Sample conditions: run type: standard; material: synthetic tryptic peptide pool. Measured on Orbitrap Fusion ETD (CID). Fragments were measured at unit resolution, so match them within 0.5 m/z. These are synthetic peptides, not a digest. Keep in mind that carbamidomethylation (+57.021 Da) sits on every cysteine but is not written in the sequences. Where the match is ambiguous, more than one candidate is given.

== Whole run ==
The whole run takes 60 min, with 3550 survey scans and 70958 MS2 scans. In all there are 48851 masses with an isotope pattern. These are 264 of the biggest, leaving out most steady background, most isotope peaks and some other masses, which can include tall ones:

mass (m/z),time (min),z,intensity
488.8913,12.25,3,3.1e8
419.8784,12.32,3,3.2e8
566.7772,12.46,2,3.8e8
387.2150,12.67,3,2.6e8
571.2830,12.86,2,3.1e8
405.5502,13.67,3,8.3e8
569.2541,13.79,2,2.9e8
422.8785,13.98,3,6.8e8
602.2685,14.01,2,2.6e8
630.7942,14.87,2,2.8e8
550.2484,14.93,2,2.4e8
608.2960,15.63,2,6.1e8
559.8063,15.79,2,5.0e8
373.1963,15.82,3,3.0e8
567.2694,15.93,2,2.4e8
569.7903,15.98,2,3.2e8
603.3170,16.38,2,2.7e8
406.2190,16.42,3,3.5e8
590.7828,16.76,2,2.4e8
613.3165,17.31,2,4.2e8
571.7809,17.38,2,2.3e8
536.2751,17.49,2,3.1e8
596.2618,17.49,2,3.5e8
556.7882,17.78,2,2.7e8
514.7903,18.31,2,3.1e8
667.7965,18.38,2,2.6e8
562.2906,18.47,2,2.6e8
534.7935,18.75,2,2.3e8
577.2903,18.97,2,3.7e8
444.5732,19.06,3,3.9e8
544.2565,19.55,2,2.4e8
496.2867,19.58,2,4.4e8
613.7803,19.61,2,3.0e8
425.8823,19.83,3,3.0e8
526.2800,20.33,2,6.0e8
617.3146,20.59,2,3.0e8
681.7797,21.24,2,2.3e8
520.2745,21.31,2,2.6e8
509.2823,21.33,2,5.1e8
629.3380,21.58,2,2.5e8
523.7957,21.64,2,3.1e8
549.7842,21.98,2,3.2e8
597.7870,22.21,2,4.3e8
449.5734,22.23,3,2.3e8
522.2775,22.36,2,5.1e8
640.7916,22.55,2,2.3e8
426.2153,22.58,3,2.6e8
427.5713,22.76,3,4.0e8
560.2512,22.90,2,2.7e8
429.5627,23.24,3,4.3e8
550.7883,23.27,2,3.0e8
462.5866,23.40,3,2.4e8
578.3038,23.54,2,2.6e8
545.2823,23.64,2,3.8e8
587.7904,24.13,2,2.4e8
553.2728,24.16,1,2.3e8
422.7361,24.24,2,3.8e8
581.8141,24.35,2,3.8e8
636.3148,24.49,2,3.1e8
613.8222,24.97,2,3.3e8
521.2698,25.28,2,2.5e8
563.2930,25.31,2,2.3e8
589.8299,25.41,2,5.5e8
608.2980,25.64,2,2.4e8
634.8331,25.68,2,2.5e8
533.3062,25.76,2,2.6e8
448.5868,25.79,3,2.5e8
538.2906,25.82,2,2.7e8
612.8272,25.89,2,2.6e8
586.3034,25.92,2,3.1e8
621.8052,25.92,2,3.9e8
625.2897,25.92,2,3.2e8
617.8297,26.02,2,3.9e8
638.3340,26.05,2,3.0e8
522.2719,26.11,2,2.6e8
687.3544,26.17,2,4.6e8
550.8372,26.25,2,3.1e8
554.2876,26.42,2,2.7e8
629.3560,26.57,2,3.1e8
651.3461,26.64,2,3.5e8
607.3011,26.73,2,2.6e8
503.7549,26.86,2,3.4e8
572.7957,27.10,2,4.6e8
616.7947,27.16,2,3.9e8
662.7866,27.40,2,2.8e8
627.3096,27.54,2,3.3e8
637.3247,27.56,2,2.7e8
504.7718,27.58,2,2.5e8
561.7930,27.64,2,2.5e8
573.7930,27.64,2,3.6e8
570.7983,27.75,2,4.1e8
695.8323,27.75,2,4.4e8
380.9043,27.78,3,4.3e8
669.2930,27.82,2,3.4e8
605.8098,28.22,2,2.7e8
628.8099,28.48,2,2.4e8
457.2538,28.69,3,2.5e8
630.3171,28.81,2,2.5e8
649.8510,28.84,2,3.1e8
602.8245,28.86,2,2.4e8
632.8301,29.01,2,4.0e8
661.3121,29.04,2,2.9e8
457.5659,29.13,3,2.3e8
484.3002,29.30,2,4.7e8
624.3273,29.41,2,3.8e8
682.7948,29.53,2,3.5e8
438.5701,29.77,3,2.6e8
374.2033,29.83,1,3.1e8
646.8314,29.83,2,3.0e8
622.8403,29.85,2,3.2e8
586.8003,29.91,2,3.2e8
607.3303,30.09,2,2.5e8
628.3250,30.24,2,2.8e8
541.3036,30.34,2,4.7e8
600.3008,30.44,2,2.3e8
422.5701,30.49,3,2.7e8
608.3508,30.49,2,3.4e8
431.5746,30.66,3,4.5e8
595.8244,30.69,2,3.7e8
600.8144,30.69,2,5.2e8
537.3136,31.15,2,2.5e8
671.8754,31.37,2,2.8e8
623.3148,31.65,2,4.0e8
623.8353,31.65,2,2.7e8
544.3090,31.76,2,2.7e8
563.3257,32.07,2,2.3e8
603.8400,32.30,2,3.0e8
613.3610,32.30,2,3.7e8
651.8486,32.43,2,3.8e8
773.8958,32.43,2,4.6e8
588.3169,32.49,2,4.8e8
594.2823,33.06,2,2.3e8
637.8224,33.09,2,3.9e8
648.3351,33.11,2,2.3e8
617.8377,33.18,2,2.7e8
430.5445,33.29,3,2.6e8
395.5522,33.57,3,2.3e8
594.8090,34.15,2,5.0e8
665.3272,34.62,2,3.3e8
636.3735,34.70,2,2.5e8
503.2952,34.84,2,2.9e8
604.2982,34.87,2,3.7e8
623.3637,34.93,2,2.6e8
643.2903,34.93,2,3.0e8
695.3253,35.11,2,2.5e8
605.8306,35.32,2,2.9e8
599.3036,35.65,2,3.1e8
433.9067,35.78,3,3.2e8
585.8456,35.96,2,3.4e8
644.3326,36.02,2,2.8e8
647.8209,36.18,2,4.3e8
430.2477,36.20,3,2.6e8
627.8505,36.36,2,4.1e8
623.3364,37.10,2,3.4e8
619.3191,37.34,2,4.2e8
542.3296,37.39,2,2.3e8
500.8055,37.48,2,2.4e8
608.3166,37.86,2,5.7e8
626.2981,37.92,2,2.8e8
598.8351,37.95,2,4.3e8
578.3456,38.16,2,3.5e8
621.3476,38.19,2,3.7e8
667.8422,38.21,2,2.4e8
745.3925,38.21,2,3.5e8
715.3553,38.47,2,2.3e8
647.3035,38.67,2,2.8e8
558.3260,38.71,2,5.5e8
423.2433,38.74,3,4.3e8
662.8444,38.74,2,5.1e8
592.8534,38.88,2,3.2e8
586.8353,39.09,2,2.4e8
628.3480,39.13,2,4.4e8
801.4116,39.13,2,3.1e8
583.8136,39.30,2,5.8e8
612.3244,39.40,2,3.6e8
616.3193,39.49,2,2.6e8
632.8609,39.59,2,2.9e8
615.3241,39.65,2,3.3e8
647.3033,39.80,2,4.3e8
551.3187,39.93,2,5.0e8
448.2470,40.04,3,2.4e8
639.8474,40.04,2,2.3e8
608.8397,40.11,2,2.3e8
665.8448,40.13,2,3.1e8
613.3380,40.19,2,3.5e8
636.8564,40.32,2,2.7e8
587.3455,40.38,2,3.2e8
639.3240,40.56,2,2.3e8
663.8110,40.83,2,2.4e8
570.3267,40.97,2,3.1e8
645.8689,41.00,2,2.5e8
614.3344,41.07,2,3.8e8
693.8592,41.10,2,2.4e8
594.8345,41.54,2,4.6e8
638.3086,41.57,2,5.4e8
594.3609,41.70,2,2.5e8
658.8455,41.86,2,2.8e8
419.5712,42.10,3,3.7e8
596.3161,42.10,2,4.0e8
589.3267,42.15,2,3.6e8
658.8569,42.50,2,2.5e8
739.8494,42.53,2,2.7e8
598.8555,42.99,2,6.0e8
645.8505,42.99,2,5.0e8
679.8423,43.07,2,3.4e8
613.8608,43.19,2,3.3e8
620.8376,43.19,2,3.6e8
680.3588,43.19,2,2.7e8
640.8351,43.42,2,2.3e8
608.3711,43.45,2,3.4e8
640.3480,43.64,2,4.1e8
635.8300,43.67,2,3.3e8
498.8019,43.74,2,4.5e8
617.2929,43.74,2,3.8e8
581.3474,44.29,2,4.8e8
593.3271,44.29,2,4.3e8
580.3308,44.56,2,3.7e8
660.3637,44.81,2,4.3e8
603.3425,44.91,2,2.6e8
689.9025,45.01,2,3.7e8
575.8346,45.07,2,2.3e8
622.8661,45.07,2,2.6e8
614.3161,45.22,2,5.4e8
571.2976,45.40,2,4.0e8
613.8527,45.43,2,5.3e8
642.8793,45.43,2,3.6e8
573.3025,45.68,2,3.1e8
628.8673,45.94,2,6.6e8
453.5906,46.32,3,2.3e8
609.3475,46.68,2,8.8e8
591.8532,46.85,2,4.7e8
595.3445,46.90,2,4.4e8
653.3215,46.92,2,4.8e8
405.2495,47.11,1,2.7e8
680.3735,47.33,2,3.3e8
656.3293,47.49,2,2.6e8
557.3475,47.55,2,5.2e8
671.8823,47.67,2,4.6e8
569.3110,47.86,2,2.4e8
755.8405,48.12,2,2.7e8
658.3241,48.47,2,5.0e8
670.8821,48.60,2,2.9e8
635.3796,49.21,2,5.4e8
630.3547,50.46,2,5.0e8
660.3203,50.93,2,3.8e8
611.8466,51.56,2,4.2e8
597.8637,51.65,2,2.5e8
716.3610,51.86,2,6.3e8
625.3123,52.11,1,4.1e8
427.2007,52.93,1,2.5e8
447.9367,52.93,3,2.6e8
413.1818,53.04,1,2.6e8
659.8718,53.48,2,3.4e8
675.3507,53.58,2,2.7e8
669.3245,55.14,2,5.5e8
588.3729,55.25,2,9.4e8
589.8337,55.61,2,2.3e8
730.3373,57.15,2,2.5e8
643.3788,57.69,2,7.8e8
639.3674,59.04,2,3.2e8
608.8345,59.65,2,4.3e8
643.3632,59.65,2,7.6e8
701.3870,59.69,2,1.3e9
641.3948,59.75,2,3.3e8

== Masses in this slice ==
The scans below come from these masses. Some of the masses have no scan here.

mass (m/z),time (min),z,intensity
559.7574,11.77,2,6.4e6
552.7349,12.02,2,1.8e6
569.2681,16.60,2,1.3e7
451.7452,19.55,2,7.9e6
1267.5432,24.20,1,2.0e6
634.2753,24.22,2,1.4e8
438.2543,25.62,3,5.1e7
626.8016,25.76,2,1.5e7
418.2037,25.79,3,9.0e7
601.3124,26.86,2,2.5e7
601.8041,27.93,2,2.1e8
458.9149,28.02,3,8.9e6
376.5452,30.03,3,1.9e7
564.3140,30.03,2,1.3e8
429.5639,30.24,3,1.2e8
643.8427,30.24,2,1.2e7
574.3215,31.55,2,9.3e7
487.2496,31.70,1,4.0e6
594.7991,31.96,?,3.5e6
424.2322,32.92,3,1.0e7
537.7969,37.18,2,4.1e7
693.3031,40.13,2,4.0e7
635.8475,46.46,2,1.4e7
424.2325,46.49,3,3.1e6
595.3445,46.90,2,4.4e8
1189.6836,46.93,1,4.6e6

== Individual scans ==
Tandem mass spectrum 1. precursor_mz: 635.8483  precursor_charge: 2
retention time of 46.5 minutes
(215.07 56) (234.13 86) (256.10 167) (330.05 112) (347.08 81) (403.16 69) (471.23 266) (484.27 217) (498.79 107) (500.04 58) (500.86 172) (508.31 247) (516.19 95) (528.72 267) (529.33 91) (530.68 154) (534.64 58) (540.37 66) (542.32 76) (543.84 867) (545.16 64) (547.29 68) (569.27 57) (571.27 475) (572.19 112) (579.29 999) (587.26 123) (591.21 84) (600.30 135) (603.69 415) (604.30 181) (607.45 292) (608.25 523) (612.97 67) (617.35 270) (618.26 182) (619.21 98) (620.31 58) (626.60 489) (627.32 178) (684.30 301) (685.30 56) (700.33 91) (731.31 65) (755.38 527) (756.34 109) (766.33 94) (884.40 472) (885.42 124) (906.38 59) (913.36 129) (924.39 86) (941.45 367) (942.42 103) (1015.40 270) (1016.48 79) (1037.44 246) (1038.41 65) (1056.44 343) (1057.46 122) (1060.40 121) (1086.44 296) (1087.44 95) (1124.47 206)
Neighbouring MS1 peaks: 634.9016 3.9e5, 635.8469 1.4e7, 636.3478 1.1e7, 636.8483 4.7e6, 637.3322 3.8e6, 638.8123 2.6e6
Matched peaks: 234.13 (y2), 256.10 (b3), 330.05 (y3-NH3), 347.08 (y3), 484.27 (y4), 508.31 (y9^2), 516.19 (b5), 534.64 (y10-H2O^2), 543.84 (y10^2), 569.27 (b6-H2O), 571.27 (y5), 572.19 (y5 13C), 587.26 (b6), 600.30 (y11^2), 626.60 (parent-H2O^2), 684.30 (y6), 685.30 (y6 13C), 700.33 (b7), 755.38 (y7), 756.34 (y7 13C), 884.40 (y8), 885.42 (y8 13C), 906.38 (b9-H2O), 924.39 (b9), 1015.40 (y9), 1016.48 (y9 13C), 1037.44 (b10), 1038.41 (b10 13C), 1086.44 (y10), 1087.44 (y10 13C), 1124.47 (b11)
Top hit: ALAMEALSHLSK, 90%

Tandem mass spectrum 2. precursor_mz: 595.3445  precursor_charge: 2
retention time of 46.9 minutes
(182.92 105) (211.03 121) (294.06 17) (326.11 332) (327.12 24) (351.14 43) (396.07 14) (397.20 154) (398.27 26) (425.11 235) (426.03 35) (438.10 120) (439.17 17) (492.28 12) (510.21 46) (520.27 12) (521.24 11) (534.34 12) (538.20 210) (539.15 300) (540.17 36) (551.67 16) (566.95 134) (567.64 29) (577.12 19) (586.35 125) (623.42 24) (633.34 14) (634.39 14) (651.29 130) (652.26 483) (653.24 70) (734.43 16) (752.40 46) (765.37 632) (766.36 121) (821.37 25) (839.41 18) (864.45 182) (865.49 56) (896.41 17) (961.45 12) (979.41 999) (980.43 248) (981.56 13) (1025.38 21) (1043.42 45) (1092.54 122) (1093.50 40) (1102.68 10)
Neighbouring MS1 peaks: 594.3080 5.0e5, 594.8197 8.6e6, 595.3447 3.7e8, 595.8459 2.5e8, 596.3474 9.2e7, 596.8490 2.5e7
Matched peaks: 182.92 (a2), 211.03 (b2), 294.06 (y2), 326.11 (b3), 351.14 (y3), 397.20 (a4), 425.11 (b4), 426.03 (b4 13C), 438.10 (y4), 439.17 (y4 13C), 510.21 (a5), 538.20 (b5), 539.15 (y5), 540.17 (y5 13C), 586.35 (parent-H2O^2), 623.42 (a6), 651.29 (b6), 652.26 (y6), 653.24 (y6 13C), 752.40 (b7), 765.37 (y7), 766.36 (y7 13C), 821.37 (b8-H2O), 839.41 (b8), 864.45 (y8), 865.49 (y8 13C), 896.41 (b9), 961.45 (y9-H2O), 979.41 (y9), 980.43 (y9 13C), 1025.38 (b10-H2O), 1043.42 (b10), 1092.54 (y10), 1093.50 (y10 13C)
Top hit: PLDVLLTSGFK, 99%

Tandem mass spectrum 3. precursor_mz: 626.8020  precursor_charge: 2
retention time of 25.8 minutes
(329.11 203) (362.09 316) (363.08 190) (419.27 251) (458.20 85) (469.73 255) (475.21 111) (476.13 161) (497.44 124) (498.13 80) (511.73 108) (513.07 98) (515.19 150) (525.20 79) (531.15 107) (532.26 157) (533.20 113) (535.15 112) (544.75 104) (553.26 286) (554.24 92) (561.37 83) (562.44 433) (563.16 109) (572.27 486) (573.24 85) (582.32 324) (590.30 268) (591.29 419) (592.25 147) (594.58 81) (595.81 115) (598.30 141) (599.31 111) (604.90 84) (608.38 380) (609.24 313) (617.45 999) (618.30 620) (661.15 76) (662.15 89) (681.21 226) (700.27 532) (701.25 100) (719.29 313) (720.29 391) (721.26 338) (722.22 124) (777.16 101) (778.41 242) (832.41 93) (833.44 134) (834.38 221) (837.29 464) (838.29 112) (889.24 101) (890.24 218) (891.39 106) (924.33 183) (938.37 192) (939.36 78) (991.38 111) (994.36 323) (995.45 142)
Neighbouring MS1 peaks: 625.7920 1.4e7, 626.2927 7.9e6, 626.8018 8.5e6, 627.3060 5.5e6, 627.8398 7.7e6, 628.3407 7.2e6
Matched peaks: 329.11 (y3), 419.27 (y7^2), 469.73 (y8^2), 498.13 (y4-NH3), 515.19 (y4), 525.20 (a5), 535.15 (b5-H2O), 553.26 (b5), 554.24 (b5 13C), 572.27 (y5), 573.24 (y5 13C), 591.29 (y10^2), 617.45 (parent-H2O^2), 681.21 (b6), 700.27 (y6), 701.25 (y6 13C), 720.29 (b7-H2O), 837.29 (y7), 838.29 (y7 13C), 924.33 (b8), 938.37 (y8), 939.36 (y8 13C)
Top hit: AGWTHQGWGPR, 99%

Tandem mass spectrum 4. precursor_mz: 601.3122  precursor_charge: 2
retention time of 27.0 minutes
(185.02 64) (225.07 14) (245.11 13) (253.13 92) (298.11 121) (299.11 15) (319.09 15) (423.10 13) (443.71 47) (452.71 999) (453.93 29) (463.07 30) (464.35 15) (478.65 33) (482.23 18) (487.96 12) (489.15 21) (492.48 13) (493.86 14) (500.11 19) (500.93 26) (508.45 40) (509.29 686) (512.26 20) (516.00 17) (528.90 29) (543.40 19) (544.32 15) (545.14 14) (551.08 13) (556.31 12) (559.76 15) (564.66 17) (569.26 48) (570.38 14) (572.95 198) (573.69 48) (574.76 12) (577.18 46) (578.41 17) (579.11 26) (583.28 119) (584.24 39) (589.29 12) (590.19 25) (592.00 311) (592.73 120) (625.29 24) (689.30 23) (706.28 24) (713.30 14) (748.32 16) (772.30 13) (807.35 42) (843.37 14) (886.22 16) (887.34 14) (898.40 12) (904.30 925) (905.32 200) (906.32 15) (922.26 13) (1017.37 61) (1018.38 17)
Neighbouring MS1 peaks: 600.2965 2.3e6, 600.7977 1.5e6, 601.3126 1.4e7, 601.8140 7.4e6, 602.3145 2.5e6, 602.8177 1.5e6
Matched peaks: 185.02 (b2), 298.11 (b3), 443.71 (y9-H2O^2), 452.71 (y9^2), 463.07 (y5), 509.29 (y10^2), 577.18 (y6), 592.00 (parent-H2O^2), 625.29 (b6), 689.30 (y7-NH3), 706.28 (y7), 807.35 (y8), 904.30 (y9), 905.32 (y9 13C), 1017.37 (y10), 1018.38 (y10 13C)
Top hit: LALPTENGSGSR, 99%

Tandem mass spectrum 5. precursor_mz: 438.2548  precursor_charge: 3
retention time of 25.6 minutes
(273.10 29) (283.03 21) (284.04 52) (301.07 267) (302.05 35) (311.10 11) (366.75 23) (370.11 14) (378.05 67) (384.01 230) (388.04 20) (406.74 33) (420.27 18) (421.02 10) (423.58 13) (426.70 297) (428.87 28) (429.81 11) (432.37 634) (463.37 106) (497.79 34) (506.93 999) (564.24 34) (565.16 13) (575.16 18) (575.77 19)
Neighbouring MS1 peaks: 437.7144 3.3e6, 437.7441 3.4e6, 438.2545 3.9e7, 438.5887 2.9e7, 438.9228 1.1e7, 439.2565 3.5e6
Matched peaks: 273.10 (a2), 283.03 (b2-H2O), 301.07 (b2), 384.01 (y10^3), 406.74 (y7^2), 432.37 (parent-H2O^3), 463.37 (y8^2), 506.93 (y9^2)
Top hit: YHSIVTLPRAR, 90%

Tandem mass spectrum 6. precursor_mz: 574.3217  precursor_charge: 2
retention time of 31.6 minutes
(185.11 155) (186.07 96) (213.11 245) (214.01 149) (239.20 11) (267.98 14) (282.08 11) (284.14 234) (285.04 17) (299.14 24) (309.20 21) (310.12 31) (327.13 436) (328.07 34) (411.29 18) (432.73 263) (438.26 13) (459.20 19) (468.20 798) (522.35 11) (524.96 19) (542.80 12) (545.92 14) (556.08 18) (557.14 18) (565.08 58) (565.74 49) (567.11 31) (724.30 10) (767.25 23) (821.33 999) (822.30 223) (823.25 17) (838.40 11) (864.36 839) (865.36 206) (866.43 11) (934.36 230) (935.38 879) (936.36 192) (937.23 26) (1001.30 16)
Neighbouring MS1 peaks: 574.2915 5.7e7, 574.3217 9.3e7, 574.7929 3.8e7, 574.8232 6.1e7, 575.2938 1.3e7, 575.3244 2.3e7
Matched peaks: 185.11 (a2), 213.11 (b2), 284.14 (b3), 310.12 (y2), 432.73 (y7^2), 468.20 (b5), 567.11 (y4), 767.25 (y6), 821.33 (b8-NH3), 822.30 (b8-NH3 13C), 838.40 (b8), 864.36 (y7), 865.36 (y7 13C), 935.38 (y8), 936.36 (y8 13C)
Top hit: VIAPSLEQYK, 99%

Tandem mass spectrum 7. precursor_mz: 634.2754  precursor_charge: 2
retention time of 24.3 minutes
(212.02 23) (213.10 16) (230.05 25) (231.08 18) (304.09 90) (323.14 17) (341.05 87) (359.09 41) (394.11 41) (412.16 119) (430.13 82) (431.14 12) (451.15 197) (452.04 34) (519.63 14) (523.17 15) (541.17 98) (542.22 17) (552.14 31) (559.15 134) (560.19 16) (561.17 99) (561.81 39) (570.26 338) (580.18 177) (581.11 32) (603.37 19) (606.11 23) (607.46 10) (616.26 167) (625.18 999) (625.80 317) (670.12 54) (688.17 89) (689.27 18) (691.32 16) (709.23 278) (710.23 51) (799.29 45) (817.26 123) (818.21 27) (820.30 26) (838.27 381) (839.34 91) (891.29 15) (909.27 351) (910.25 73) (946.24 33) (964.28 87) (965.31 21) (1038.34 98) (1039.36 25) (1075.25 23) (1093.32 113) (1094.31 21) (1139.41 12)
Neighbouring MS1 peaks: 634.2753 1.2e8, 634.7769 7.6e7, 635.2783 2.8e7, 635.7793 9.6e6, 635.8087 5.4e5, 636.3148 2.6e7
Matched peaks: 212.02 (b3-H2O), 230.05 (b3), 304.09 (y2), 341.05 (b4-H2O), 359.09 (b4), 412.16 (b5-H2O), 430.13 (b5), 431.14 (b5 13C), 451.15 (y3), 452.04 (y3 13C), 541.17 (b6-H2O), 542.22 (b6-H2O 13C), 559.15 (b6), 560.19 (b6 13C), 561.17 (y9-H2O^2), 570.26 (y9^2), 580.18 (y4), 581.11 (y4 13C), 625.18 (parent-H2O^2), 670.12 (b7-H2O), 688.17 (b7), 689.27 (b7 13C), 709.23 (y5), 710.23 (y5 13C), 799.29 (b8-H2O), 817.26 (b8), 818.21 (b8 13C), 820.30 (y6-H2O), 838.27 (y6), 839.34 (y6 13C), 891.29 (y7-H2O), 909.27 (y7), 910.25 (y7 13C), 946.24 (b9-H2O), 964.28 (b9), 965.31 (b9 13C), 1038.34 (y8), 1039.36 (y8 13C), 1075.25 (b10-H2O), 1093.32 (b10), 1094.31 (b10 13C)
Top hit: GATEAEEEFER, 99%

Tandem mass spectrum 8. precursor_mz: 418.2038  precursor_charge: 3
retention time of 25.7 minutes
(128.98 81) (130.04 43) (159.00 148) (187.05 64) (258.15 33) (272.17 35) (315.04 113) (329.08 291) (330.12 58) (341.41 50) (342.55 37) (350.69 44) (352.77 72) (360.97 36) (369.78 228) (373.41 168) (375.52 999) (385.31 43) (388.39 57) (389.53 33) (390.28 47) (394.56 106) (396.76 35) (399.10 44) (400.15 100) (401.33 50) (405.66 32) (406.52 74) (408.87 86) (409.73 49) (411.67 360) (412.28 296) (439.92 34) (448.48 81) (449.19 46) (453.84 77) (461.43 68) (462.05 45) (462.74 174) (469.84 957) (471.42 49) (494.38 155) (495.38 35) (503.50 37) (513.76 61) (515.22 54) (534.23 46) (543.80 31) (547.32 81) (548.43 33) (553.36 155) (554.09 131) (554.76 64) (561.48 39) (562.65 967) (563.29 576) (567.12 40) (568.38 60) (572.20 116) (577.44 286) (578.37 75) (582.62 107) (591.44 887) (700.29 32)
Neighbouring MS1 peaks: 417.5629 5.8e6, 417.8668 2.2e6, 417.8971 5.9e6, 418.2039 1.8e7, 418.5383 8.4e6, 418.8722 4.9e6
The same neutral mass as scan 3, at another charge and at about the same time. Shared peaks include that scan's y3, y4, y5, y6, y8^2 and y10^2.
Matched peaks: 128.98 (b2), 159.00 (imm W), 272.17 (y2), 315.04 (b3), 329.08 (y3), 350.69 (y6^2), 369.78 (b7^2), 375.52 (y9^3), 394.56 (y10^3), 412.28 (parent-H2O^3), 462.74 (b8^2), 469.84 (y8^2), 515.22 (y4), 562.65 (y9^2), 572.20 (y5), 591.44 (y10^2), 700.29 (y6)
Top hit: AGWTHQGWGPR, 99%

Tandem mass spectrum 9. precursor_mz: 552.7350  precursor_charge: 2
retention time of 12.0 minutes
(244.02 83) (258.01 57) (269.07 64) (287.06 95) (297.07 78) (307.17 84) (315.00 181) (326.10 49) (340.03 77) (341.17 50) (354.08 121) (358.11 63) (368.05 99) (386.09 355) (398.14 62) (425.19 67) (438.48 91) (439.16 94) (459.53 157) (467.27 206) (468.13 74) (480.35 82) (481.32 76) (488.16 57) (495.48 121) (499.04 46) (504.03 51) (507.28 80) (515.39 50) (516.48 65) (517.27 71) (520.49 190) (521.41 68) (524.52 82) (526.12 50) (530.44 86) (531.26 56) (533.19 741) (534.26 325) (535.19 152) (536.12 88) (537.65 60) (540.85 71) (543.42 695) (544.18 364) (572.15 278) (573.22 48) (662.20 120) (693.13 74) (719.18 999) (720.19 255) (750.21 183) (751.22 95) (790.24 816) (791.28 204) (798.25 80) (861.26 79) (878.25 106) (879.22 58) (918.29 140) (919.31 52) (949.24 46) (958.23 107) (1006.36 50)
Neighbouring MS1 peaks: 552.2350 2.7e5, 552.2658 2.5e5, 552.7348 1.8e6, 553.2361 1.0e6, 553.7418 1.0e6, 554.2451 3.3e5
Matched peaks: 244.02 (b3), 287.06 (a4), 297.07 (b4-H2O), 307.17 (y2), 315.00 (b4), 358.11 (a5), 368.05 (b5-H2O), 386.09 (b5), 425.19 (b6-H2O), 459.53 (y9^2), 533.19 (y4), 534.26 (y4 13C), 543.42 (parent-H2O^2), 572.15 (b7), 573.22 (b7 13C), 662.20 (y5), 719.18 (y6), 720.19 (y6 13C), 790.24 (y7), 791.28 (y7 13C), 798.25 (b9), 861.26 (y8), 918.29 (y9), 919.31 (y9 13C), 958.23 (b10)
Top hit: DAGAAGEPECK, 99%

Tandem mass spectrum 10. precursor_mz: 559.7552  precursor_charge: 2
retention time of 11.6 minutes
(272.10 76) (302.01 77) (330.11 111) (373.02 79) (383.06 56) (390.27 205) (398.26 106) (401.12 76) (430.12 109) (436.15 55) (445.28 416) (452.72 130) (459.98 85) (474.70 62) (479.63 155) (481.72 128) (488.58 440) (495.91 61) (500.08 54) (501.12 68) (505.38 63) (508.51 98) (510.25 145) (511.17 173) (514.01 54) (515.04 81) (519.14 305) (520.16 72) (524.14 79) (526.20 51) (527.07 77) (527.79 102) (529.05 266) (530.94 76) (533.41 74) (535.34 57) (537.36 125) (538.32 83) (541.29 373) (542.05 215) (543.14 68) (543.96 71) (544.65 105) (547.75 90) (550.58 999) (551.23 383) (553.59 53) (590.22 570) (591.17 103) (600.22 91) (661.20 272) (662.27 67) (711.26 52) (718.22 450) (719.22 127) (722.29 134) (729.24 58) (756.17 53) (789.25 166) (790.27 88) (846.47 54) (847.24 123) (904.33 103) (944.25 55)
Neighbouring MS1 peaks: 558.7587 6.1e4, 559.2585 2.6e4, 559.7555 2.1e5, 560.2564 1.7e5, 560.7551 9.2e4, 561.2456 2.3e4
Matched peaks: 302.01 (a3), 330.11 (b3), 383.06 (b4-H2O), 401.12 (b4), 430.12 (a5), 452.72 (y9^2), 510.25 (y10^2), 511.17 (b6-H2O), 519.14 (y4), 520.16 (y4 13C), 529.05 (b6), 550.58 (parent-H2O^2), 590.22 (y5), 591.17 (y5 13C), 600.22 (b7), 661.20 (y6), 662.27 (y6 13C), 711.26 (b8-H2O), 718.22 (y7), 719.22 (y7 13C), 729.24 (b8), 789.25 (y8), 790.27 (y8 13C), 904.33 (y9), 944.25 (b10)
Top hit: VDDAGAAESQR, 99%

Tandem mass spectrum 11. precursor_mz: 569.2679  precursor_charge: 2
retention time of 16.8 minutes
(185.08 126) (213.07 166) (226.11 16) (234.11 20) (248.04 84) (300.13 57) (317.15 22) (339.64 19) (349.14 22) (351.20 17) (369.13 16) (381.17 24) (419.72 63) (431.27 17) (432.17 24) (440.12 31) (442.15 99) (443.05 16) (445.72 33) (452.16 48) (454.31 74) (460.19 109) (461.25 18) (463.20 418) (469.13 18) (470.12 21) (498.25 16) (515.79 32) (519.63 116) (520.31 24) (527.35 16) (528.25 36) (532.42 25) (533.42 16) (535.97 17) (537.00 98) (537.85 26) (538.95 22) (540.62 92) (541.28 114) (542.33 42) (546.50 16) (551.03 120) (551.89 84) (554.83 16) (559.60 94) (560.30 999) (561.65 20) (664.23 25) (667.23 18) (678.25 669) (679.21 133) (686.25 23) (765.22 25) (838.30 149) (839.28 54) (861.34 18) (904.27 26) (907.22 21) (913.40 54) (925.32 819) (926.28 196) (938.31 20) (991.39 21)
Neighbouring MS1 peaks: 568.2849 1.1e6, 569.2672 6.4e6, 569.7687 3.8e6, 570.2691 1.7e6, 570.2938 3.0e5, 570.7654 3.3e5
Matched peaks: no ion series assigned
Top hit: no reliable match

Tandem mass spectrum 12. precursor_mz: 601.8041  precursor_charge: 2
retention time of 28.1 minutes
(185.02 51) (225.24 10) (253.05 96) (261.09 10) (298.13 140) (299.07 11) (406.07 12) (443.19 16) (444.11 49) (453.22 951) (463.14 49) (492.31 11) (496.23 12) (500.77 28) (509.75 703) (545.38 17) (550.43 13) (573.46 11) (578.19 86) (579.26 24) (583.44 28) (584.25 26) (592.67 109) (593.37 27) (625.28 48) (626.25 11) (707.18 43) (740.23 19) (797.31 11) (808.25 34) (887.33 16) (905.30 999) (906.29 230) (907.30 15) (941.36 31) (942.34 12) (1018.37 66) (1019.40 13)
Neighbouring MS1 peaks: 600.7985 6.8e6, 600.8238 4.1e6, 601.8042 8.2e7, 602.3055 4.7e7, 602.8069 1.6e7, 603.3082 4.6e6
Compared with scan 4, this peptide measures about 0.98 Da heavier. Recurring here: that scan's b2, b3, b6, y5 and y10^2.
Matched peaks: 185.02 (b2), 298.13 (b3), 406.07 (y4), 444.11 (y9-H2O^2), 453.22 (y9^2), 463.14 (y5), 496.23 (b5), 500.77 (y10-H2O^2), 509.75 (y10^2), 578.19 (y6), 579.26 (y6 13C), 592.67 (parent-H2O^2), 625.28 (b6), 626.25 (b6 13C), 707.18 (y7), 797.31 (b8), 808.25 (y8), 887.33 (y9-H2O), 905.30 (y9), 906.29 (y9 13C), 941.36 (b10), 942.34 (b10 13C), 1018.37 (y10), 1019.40 (y10 13C)
Top hit: LALPTEN[Deamidated]GSGSR, 99%

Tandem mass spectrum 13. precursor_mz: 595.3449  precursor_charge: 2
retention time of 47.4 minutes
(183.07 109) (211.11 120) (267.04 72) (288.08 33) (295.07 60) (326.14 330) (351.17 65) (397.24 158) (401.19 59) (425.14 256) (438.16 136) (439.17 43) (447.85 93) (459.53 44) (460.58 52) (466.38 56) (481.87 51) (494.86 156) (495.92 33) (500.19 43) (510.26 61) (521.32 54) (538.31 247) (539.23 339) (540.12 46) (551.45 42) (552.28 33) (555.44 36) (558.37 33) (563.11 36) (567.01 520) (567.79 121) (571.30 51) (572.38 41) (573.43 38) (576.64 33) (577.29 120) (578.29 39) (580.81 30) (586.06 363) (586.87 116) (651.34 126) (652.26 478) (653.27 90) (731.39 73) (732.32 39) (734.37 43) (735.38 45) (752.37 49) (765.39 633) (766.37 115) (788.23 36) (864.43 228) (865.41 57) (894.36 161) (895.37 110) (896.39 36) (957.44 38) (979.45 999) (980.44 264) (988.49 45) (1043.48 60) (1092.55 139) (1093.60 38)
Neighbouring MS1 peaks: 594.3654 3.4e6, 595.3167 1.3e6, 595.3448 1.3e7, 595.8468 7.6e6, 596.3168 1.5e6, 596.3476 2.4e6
The same precursor as scan 2 and at about the same time. Recurring here: that scan's y3, y4, y5, y6, y7, y8, y9 and y10.
Matched peaks: 183.07 (a2), 211.11 (b2), 326.14 (b3), 351.17 (y3), 397.24 (a4), 425.14 (b4), 438.16 (y4), 439.17 (y4 13C), 510.26 (a5), 538.31 (b5), 539.23 (y5), 540.12 (y5 13C), 586.06 (parent-H2O^2), 651.34 (b6), 652.26 (y6), 653.27 (y6 13C), 734.37 (b7-H2O), 752.37 (b7), 765.39 (y7), 766.37 (y7 13C), 864.43 (y8), 865.41 (y8 13C), 979.45 (y9), 980.44 (y9 13C), 1043.48 (b10), 1092.55 (y10), 1093.60 (y10 13C)
Top hit: PLDVLLTSGFK, 99%

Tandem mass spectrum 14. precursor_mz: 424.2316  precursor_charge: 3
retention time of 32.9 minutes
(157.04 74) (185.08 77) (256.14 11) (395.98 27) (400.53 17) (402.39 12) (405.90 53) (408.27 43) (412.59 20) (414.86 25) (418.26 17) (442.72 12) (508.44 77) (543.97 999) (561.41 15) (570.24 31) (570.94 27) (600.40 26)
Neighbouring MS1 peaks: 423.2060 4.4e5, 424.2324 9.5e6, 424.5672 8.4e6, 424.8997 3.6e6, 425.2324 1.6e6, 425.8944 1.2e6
The same neutral mass as scan 1, in a different charge state, but 14 min earlier. Recurring here: that scan's b3, y9^2, y10^2 and y11^2.
Matched peaks: 157.04 (a2), 185.08 (b2), 256.14 (b3), 508.44 (y9^2), 543.97 (y10^2), 600.40 (y11^2)
Top hit: ALAMEALSHLSK, 90%

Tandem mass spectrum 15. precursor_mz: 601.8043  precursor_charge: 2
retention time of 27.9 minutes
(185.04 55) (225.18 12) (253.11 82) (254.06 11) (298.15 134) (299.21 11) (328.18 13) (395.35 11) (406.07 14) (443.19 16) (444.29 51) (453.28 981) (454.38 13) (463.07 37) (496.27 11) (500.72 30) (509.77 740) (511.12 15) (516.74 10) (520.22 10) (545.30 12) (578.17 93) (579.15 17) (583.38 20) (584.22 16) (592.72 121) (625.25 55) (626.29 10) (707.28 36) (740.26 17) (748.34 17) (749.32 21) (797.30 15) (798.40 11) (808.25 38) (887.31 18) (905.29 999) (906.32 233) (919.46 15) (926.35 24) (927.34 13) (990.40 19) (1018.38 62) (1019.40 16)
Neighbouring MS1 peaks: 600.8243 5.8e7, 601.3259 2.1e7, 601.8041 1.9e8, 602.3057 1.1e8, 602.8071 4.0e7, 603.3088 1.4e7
The same precursor as scan 12 and at about the same time. Recurring here: scan 12's y5, y6, y7, y8, y9, y9^2, y10 and y10^2.
Matched peaks: 185.04 (b2), 298.15 (b3), 444.29 (y9-H2O^2), 453.28 (y9^2), 463.07 (y5), 500.72 (y10-H2O^2), 509.77 (y10^2), 578.17 (y6), 579.15 (y6 13C), 592.72 (parent-H2O^2), 625.25 (b6), 626.29 (b6 13C), 707.28 (y7), 808.25 (y8), 905.29 (y9), 906.32 (y9 13C), 1018.38 (y10), 1019.40 (y10 13C)
Top hit: LALPTEN[Deamidated]GSGSR, 99%

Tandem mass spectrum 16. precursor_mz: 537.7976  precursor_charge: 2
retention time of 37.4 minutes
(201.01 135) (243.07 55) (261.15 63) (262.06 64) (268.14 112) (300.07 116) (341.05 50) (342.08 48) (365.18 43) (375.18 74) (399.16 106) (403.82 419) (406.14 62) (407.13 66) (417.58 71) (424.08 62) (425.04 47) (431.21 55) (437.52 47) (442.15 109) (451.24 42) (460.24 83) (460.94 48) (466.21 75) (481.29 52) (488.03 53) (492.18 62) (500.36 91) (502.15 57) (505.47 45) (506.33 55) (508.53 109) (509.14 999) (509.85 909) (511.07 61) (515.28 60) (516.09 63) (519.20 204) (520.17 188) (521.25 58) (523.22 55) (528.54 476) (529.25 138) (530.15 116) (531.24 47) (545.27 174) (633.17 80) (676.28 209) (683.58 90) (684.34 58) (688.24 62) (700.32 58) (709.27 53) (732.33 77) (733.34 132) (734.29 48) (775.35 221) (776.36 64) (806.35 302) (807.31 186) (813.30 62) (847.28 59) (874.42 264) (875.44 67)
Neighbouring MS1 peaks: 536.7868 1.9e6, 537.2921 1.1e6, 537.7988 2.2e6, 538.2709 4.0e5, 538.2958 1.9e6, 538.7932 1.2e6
Matched peaks: no ion series assigned
Top hit: none found

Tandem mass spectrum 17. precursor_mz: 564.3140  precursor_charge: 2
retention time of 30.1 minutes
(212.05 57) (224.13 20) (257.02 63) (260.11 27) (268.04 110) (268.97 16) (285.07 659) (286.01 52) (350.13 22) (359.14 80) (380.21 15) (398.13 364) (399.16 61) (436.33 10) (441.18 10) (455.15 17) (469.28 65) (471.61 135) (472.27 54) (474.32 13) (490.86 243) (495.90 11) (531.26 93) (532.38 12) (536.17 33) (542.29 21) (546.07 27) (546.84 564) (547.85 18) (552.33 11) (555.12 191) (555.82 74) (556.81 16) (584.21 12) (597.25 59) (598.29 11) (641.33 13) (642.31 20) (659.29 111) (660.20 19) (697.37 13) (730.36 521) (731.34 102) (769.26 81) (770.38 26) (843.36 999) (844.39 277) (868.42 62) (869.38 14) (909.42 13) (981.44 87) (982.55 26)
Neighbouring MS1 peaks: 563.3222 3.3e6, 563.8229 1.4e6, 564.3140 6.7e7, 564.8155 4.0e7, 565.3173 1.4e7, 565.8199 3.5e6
Matched peaks: 257.02 (a2), 260.11 (y2), 268.04 (b2-NH3), 285.07 (b2), 359.14 (y3), 398.13 (b3), 399.16 (b3 13C), 469.28 (b4), 490.86 (y9^2), 531.26 (y5), 532.38 (y5 13C), 555.12 (parent-H2O^2), 597.25 (b5), 598.29 (b5 13C), 659.29 (y6), 660.20 (y6 13C), 730.36 (y7), 731.34 (y7 13C), 769.26 (b7), 770.38 (b7 13C), 843.36 (y8), 844.39 (y8 13C), 868.42 (b8), 869.38 (b8 13C), 981.44 (b9), 982.55 (b9 13C)
Top hit: FHLAQGDVLK, 99%

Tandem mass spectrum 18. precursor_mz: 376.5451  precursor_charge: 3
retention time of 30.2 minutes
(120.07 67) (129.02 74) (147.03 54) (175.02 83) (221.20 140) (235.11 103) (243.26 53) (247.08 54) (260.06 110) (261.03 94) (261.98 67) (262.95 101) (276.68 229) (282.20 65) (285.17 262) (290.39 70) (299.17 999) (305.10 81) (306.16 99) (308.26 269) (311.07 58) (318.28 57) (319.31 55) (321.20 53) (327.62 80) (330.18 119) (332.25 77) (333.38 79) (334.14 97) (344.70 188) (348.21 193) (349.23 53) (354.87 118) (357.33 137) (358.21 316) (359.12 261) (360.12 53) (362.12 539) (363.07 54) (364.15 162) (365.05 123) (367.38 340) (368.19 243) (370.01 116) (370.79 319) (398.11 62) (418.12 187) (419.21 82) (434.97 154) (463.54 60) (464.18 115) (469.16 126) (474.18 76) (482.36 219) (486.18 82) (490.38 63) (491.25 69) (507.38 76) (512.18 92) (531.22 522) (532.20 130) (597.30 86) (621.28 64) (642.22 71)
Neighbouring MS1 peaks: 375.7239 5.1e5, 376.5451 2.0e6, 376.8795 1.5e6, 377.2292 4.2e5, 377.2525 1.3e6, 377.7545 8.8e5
The same neutral mass as scan 17, in a different charge state and at about the same time. Shared peaks include scan 17's b2, b3, b4, b5, y2 and y5.
Matched peaks: 129.02 (y1-H2O), 147.03 (y1), 235.11 (b4^2), 260.06 (y2), 285.17 (b2), 299.17 (b5^2), 330.18 (y6^2), 370.79 (parent-H2O^3), 398.11 (b3), 434.97 (b8^2), 469.16 (b4), 474.18 (y4), 531.22 (y5), 532.20 (y5 13C), 597.30 (b5)
Top hit: FHLAQGDVLK, 99%

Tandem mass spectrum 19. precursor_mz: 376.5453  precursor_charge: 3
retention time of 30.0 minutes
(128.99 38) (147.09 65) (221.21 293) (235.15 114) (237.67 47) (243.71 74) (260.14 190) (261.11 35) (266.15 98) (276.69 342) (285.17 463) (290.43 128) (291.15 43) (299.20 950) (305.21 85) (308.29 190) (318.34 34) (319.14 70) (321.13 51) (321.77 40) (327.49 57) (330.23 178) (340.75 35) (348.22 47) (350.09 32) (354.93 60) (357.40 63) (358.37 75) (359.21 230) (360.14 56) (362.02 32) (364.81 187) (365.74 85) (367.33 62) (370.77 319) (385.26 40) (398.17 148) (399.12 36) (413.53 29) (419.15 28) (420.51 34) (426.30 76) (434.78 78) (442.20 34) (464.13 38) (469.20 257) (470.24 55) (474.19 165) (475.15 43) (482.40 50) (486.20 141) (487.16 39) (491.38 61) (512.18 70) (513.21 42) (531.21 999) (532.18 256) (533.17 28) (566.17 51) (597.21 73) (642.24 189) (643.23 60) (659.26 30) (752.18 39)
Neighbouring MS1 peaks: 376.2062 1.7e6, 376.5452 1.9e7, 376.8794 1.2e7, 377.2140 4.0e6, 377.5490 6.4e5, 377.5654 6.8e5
The same precursor as scan 18 and at about the same time. The peaks in common include scan 18's b5, b5^2, b8^2, y1, y2, y4, y5 and y6^2.
Matched peaks: 147.09 (y1), 235.15 (b4^2), 260.14 (y2), 266.15 (y5^2), 285.17 (b2), 299.20 (b5^2), 330.23 (y6^2), 359.21 (y3), 360.14 (y3 13C), 370.77 (parent-H2O^3), 385.26 (b7^2), 398.17 (b3), 399.12 (b3 13C), 434.78 (b8^2), 469.20 (b4), 470.24 (b4 13C), 474.19 (y4), 475.15 (y4 13C), 531.21 (y5), 532.18 (y5 13C), 597.21 (b5), 642.24 (y6-NH3), 643.23 (y6-NH3 13C), 659.26 (y6)
Top hit: FHLAQGDVLK, 99%

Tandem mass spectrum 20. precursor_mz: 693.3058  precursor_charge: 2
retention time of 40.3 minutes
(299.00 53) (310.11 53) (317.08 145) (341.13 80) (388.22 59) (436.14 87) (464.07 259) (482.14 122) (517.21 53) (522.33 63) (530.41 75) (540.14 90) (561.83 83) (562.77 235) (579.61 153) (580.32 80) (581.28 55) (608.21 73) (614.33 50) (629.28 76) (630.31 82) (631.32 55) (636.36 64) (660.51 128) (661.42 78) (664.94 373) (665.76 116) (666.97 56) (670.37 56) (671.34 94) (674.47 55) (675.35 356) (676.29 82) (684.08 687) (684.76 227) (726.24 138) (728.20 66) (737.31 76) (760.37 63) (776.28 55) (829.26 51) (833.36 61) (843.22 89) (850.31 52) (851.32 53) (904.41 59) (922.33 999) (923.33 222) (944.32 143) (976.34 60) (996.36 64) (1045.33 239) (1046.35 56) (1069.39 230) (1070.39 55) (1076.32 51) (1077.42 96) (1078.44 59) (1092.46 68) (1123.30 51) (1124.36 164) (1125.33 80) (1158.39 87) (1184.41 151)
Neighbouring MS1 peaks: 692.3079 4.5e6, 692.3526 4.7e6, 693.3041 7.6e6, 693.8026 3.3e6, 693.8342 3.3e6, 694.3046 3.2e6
Matched peaks: 299.00 (b3-H2O), 310.11 (y2), 317.08 (b3), 436.14 (a4), 464.07 (b4), 540.14 (y4), 636.36 (y10^2), 684.08 (parent-H2O^2), 726.24 (y5), 829.26 (b7-NH3), 904.41 (y7-H2O), 922.33 (y7), 923.33 (y7 13C), 944.32 (b8-NH3), 1069.39 (y8), 1070.39 (y8 13C), 1076.32 (b9), 1184.41 (y9)
Top hit: NSDFPVWDDYK, 99%

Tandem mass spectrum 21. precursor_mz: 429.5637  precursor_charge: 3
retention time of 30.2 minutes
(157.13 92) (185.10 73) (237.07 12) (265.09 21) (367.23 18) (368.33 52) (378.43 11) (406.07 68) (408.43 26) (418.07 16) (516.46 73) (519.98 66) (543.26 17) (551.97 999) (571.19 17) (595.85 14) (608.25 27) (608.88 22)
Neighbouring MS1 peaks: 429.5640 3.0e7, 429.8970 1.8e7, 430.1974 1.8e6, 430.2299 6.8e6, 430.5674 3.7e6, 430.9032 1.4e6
Compared with scan 1, this peptide measures about 15.99 Da heavier. Moved by the same mass, divided by the ion's charge: scan 1's y9^2 to 516.46, y10^2 to 551.97, y11^2 to 608.25.
Matched peaks: 157.13 (a2), 185.10 (b2), 368.33 (y10^3), 406.07 (y11^3), 516.46 (y9^2), 551.97 (y10^2), 608.25 (y11^2)
Top hit: ALAM[Oxidation]EALSHLSK, 90%

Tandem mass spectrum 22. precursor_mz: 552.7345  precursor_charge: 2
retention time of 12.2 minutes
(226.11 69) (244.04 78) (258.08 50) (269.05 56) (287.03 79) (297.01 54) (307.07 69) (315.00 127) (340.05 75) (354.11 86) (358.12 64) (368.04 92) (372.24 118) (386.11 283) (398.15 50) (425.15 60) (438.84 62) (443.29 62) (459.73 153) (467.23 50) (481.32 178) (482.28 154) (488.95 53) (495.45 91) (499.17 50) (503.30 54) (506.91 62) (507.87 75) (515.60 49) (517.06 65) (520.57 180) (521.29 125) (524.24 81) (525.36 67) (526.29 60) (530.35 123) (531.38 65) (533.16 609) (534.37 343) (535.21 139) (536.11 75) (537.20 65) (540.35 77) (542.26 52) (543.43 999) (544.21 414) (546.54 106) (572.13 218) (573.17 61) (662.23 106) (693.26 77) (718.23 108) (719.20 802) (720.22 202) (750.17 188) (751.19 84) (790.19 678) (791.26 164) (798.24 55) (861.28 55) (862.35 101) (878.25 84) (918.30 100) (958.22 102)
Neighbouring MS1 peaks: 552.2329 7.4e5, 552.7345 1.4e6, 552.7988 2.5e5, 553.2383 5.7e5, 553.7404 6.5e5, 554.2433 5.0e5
Same precursor as scan 9 and at about the same time. Shared peaks include scan 9's y2, y4, y5, y6, y7, y8, y9 and y9^2.
Matched peaks: 226.11 (b3-H2O), 244.04 (b3), 287.03 (a4), 297.01 (b4-H2O), 307.07 (y2), 315.00 (b4), 358.12 (a5), 368.04 (b5-H2O), 386.11 (b5), 425.15 (b6-H2O), 459.73 (y9^2), 533.16 (y4), 543.43 (parent-H2O^2), 572.13 (b7), 573.17 (b7 13C), 662.23 (y5), 719.20 (y6), 720.22 (y6 13C), 790.19 (y7), 791.26 (y7 13C), 798.24 (b9), 861.28 (y8), 918.30 (y9), 958.22 (b10)
Top hit: DAGAAGEPECK, 99%

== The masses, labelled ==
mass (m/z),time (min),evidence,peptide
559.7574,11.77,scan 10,VDDAGAAESQR
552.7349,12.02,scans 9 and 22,DAGAAGEPECK
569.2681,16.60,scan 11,unknown
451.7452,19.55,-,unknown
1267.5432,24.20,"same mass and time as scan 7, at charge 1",GATEAEEEFER
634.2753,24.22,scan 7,GATEAEEEFER
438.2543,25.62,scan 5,YHSIVTLPRAR
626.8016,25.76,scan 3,AGWTHQGWGPR
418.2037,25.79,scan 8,AGWTHQGWGPR
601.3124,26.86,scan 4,LALPTENGSGSR
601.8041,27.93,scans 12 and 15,LALPTEN[Deamidated]GSGSR
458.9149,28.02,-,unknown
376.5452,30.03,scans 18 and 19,FHLAQGDVLK
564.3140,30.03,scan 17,FHLAQGDVLK
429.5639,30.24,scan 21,ALAM[Oxidation]EALSHLSK
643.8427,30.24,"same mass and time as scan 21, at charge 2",ALAM[Oxidation]EALSHLSK
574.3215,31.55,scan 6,VIAPSLEQYK
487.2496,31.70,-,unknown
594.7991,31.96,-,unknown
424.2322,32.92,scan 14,ALAMEALSHLSK
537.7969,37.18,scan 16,unknown
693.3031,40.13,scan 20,NSDFPVWDDYK
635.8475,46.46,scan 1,ALAMEALSHLSK
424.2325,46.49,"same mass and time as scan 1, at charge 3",ALAMEALSHLSK
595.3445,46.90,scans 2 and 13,PLDVLLTSGFK
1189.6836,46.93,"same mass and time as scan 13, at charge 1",PLDVLLTSGFK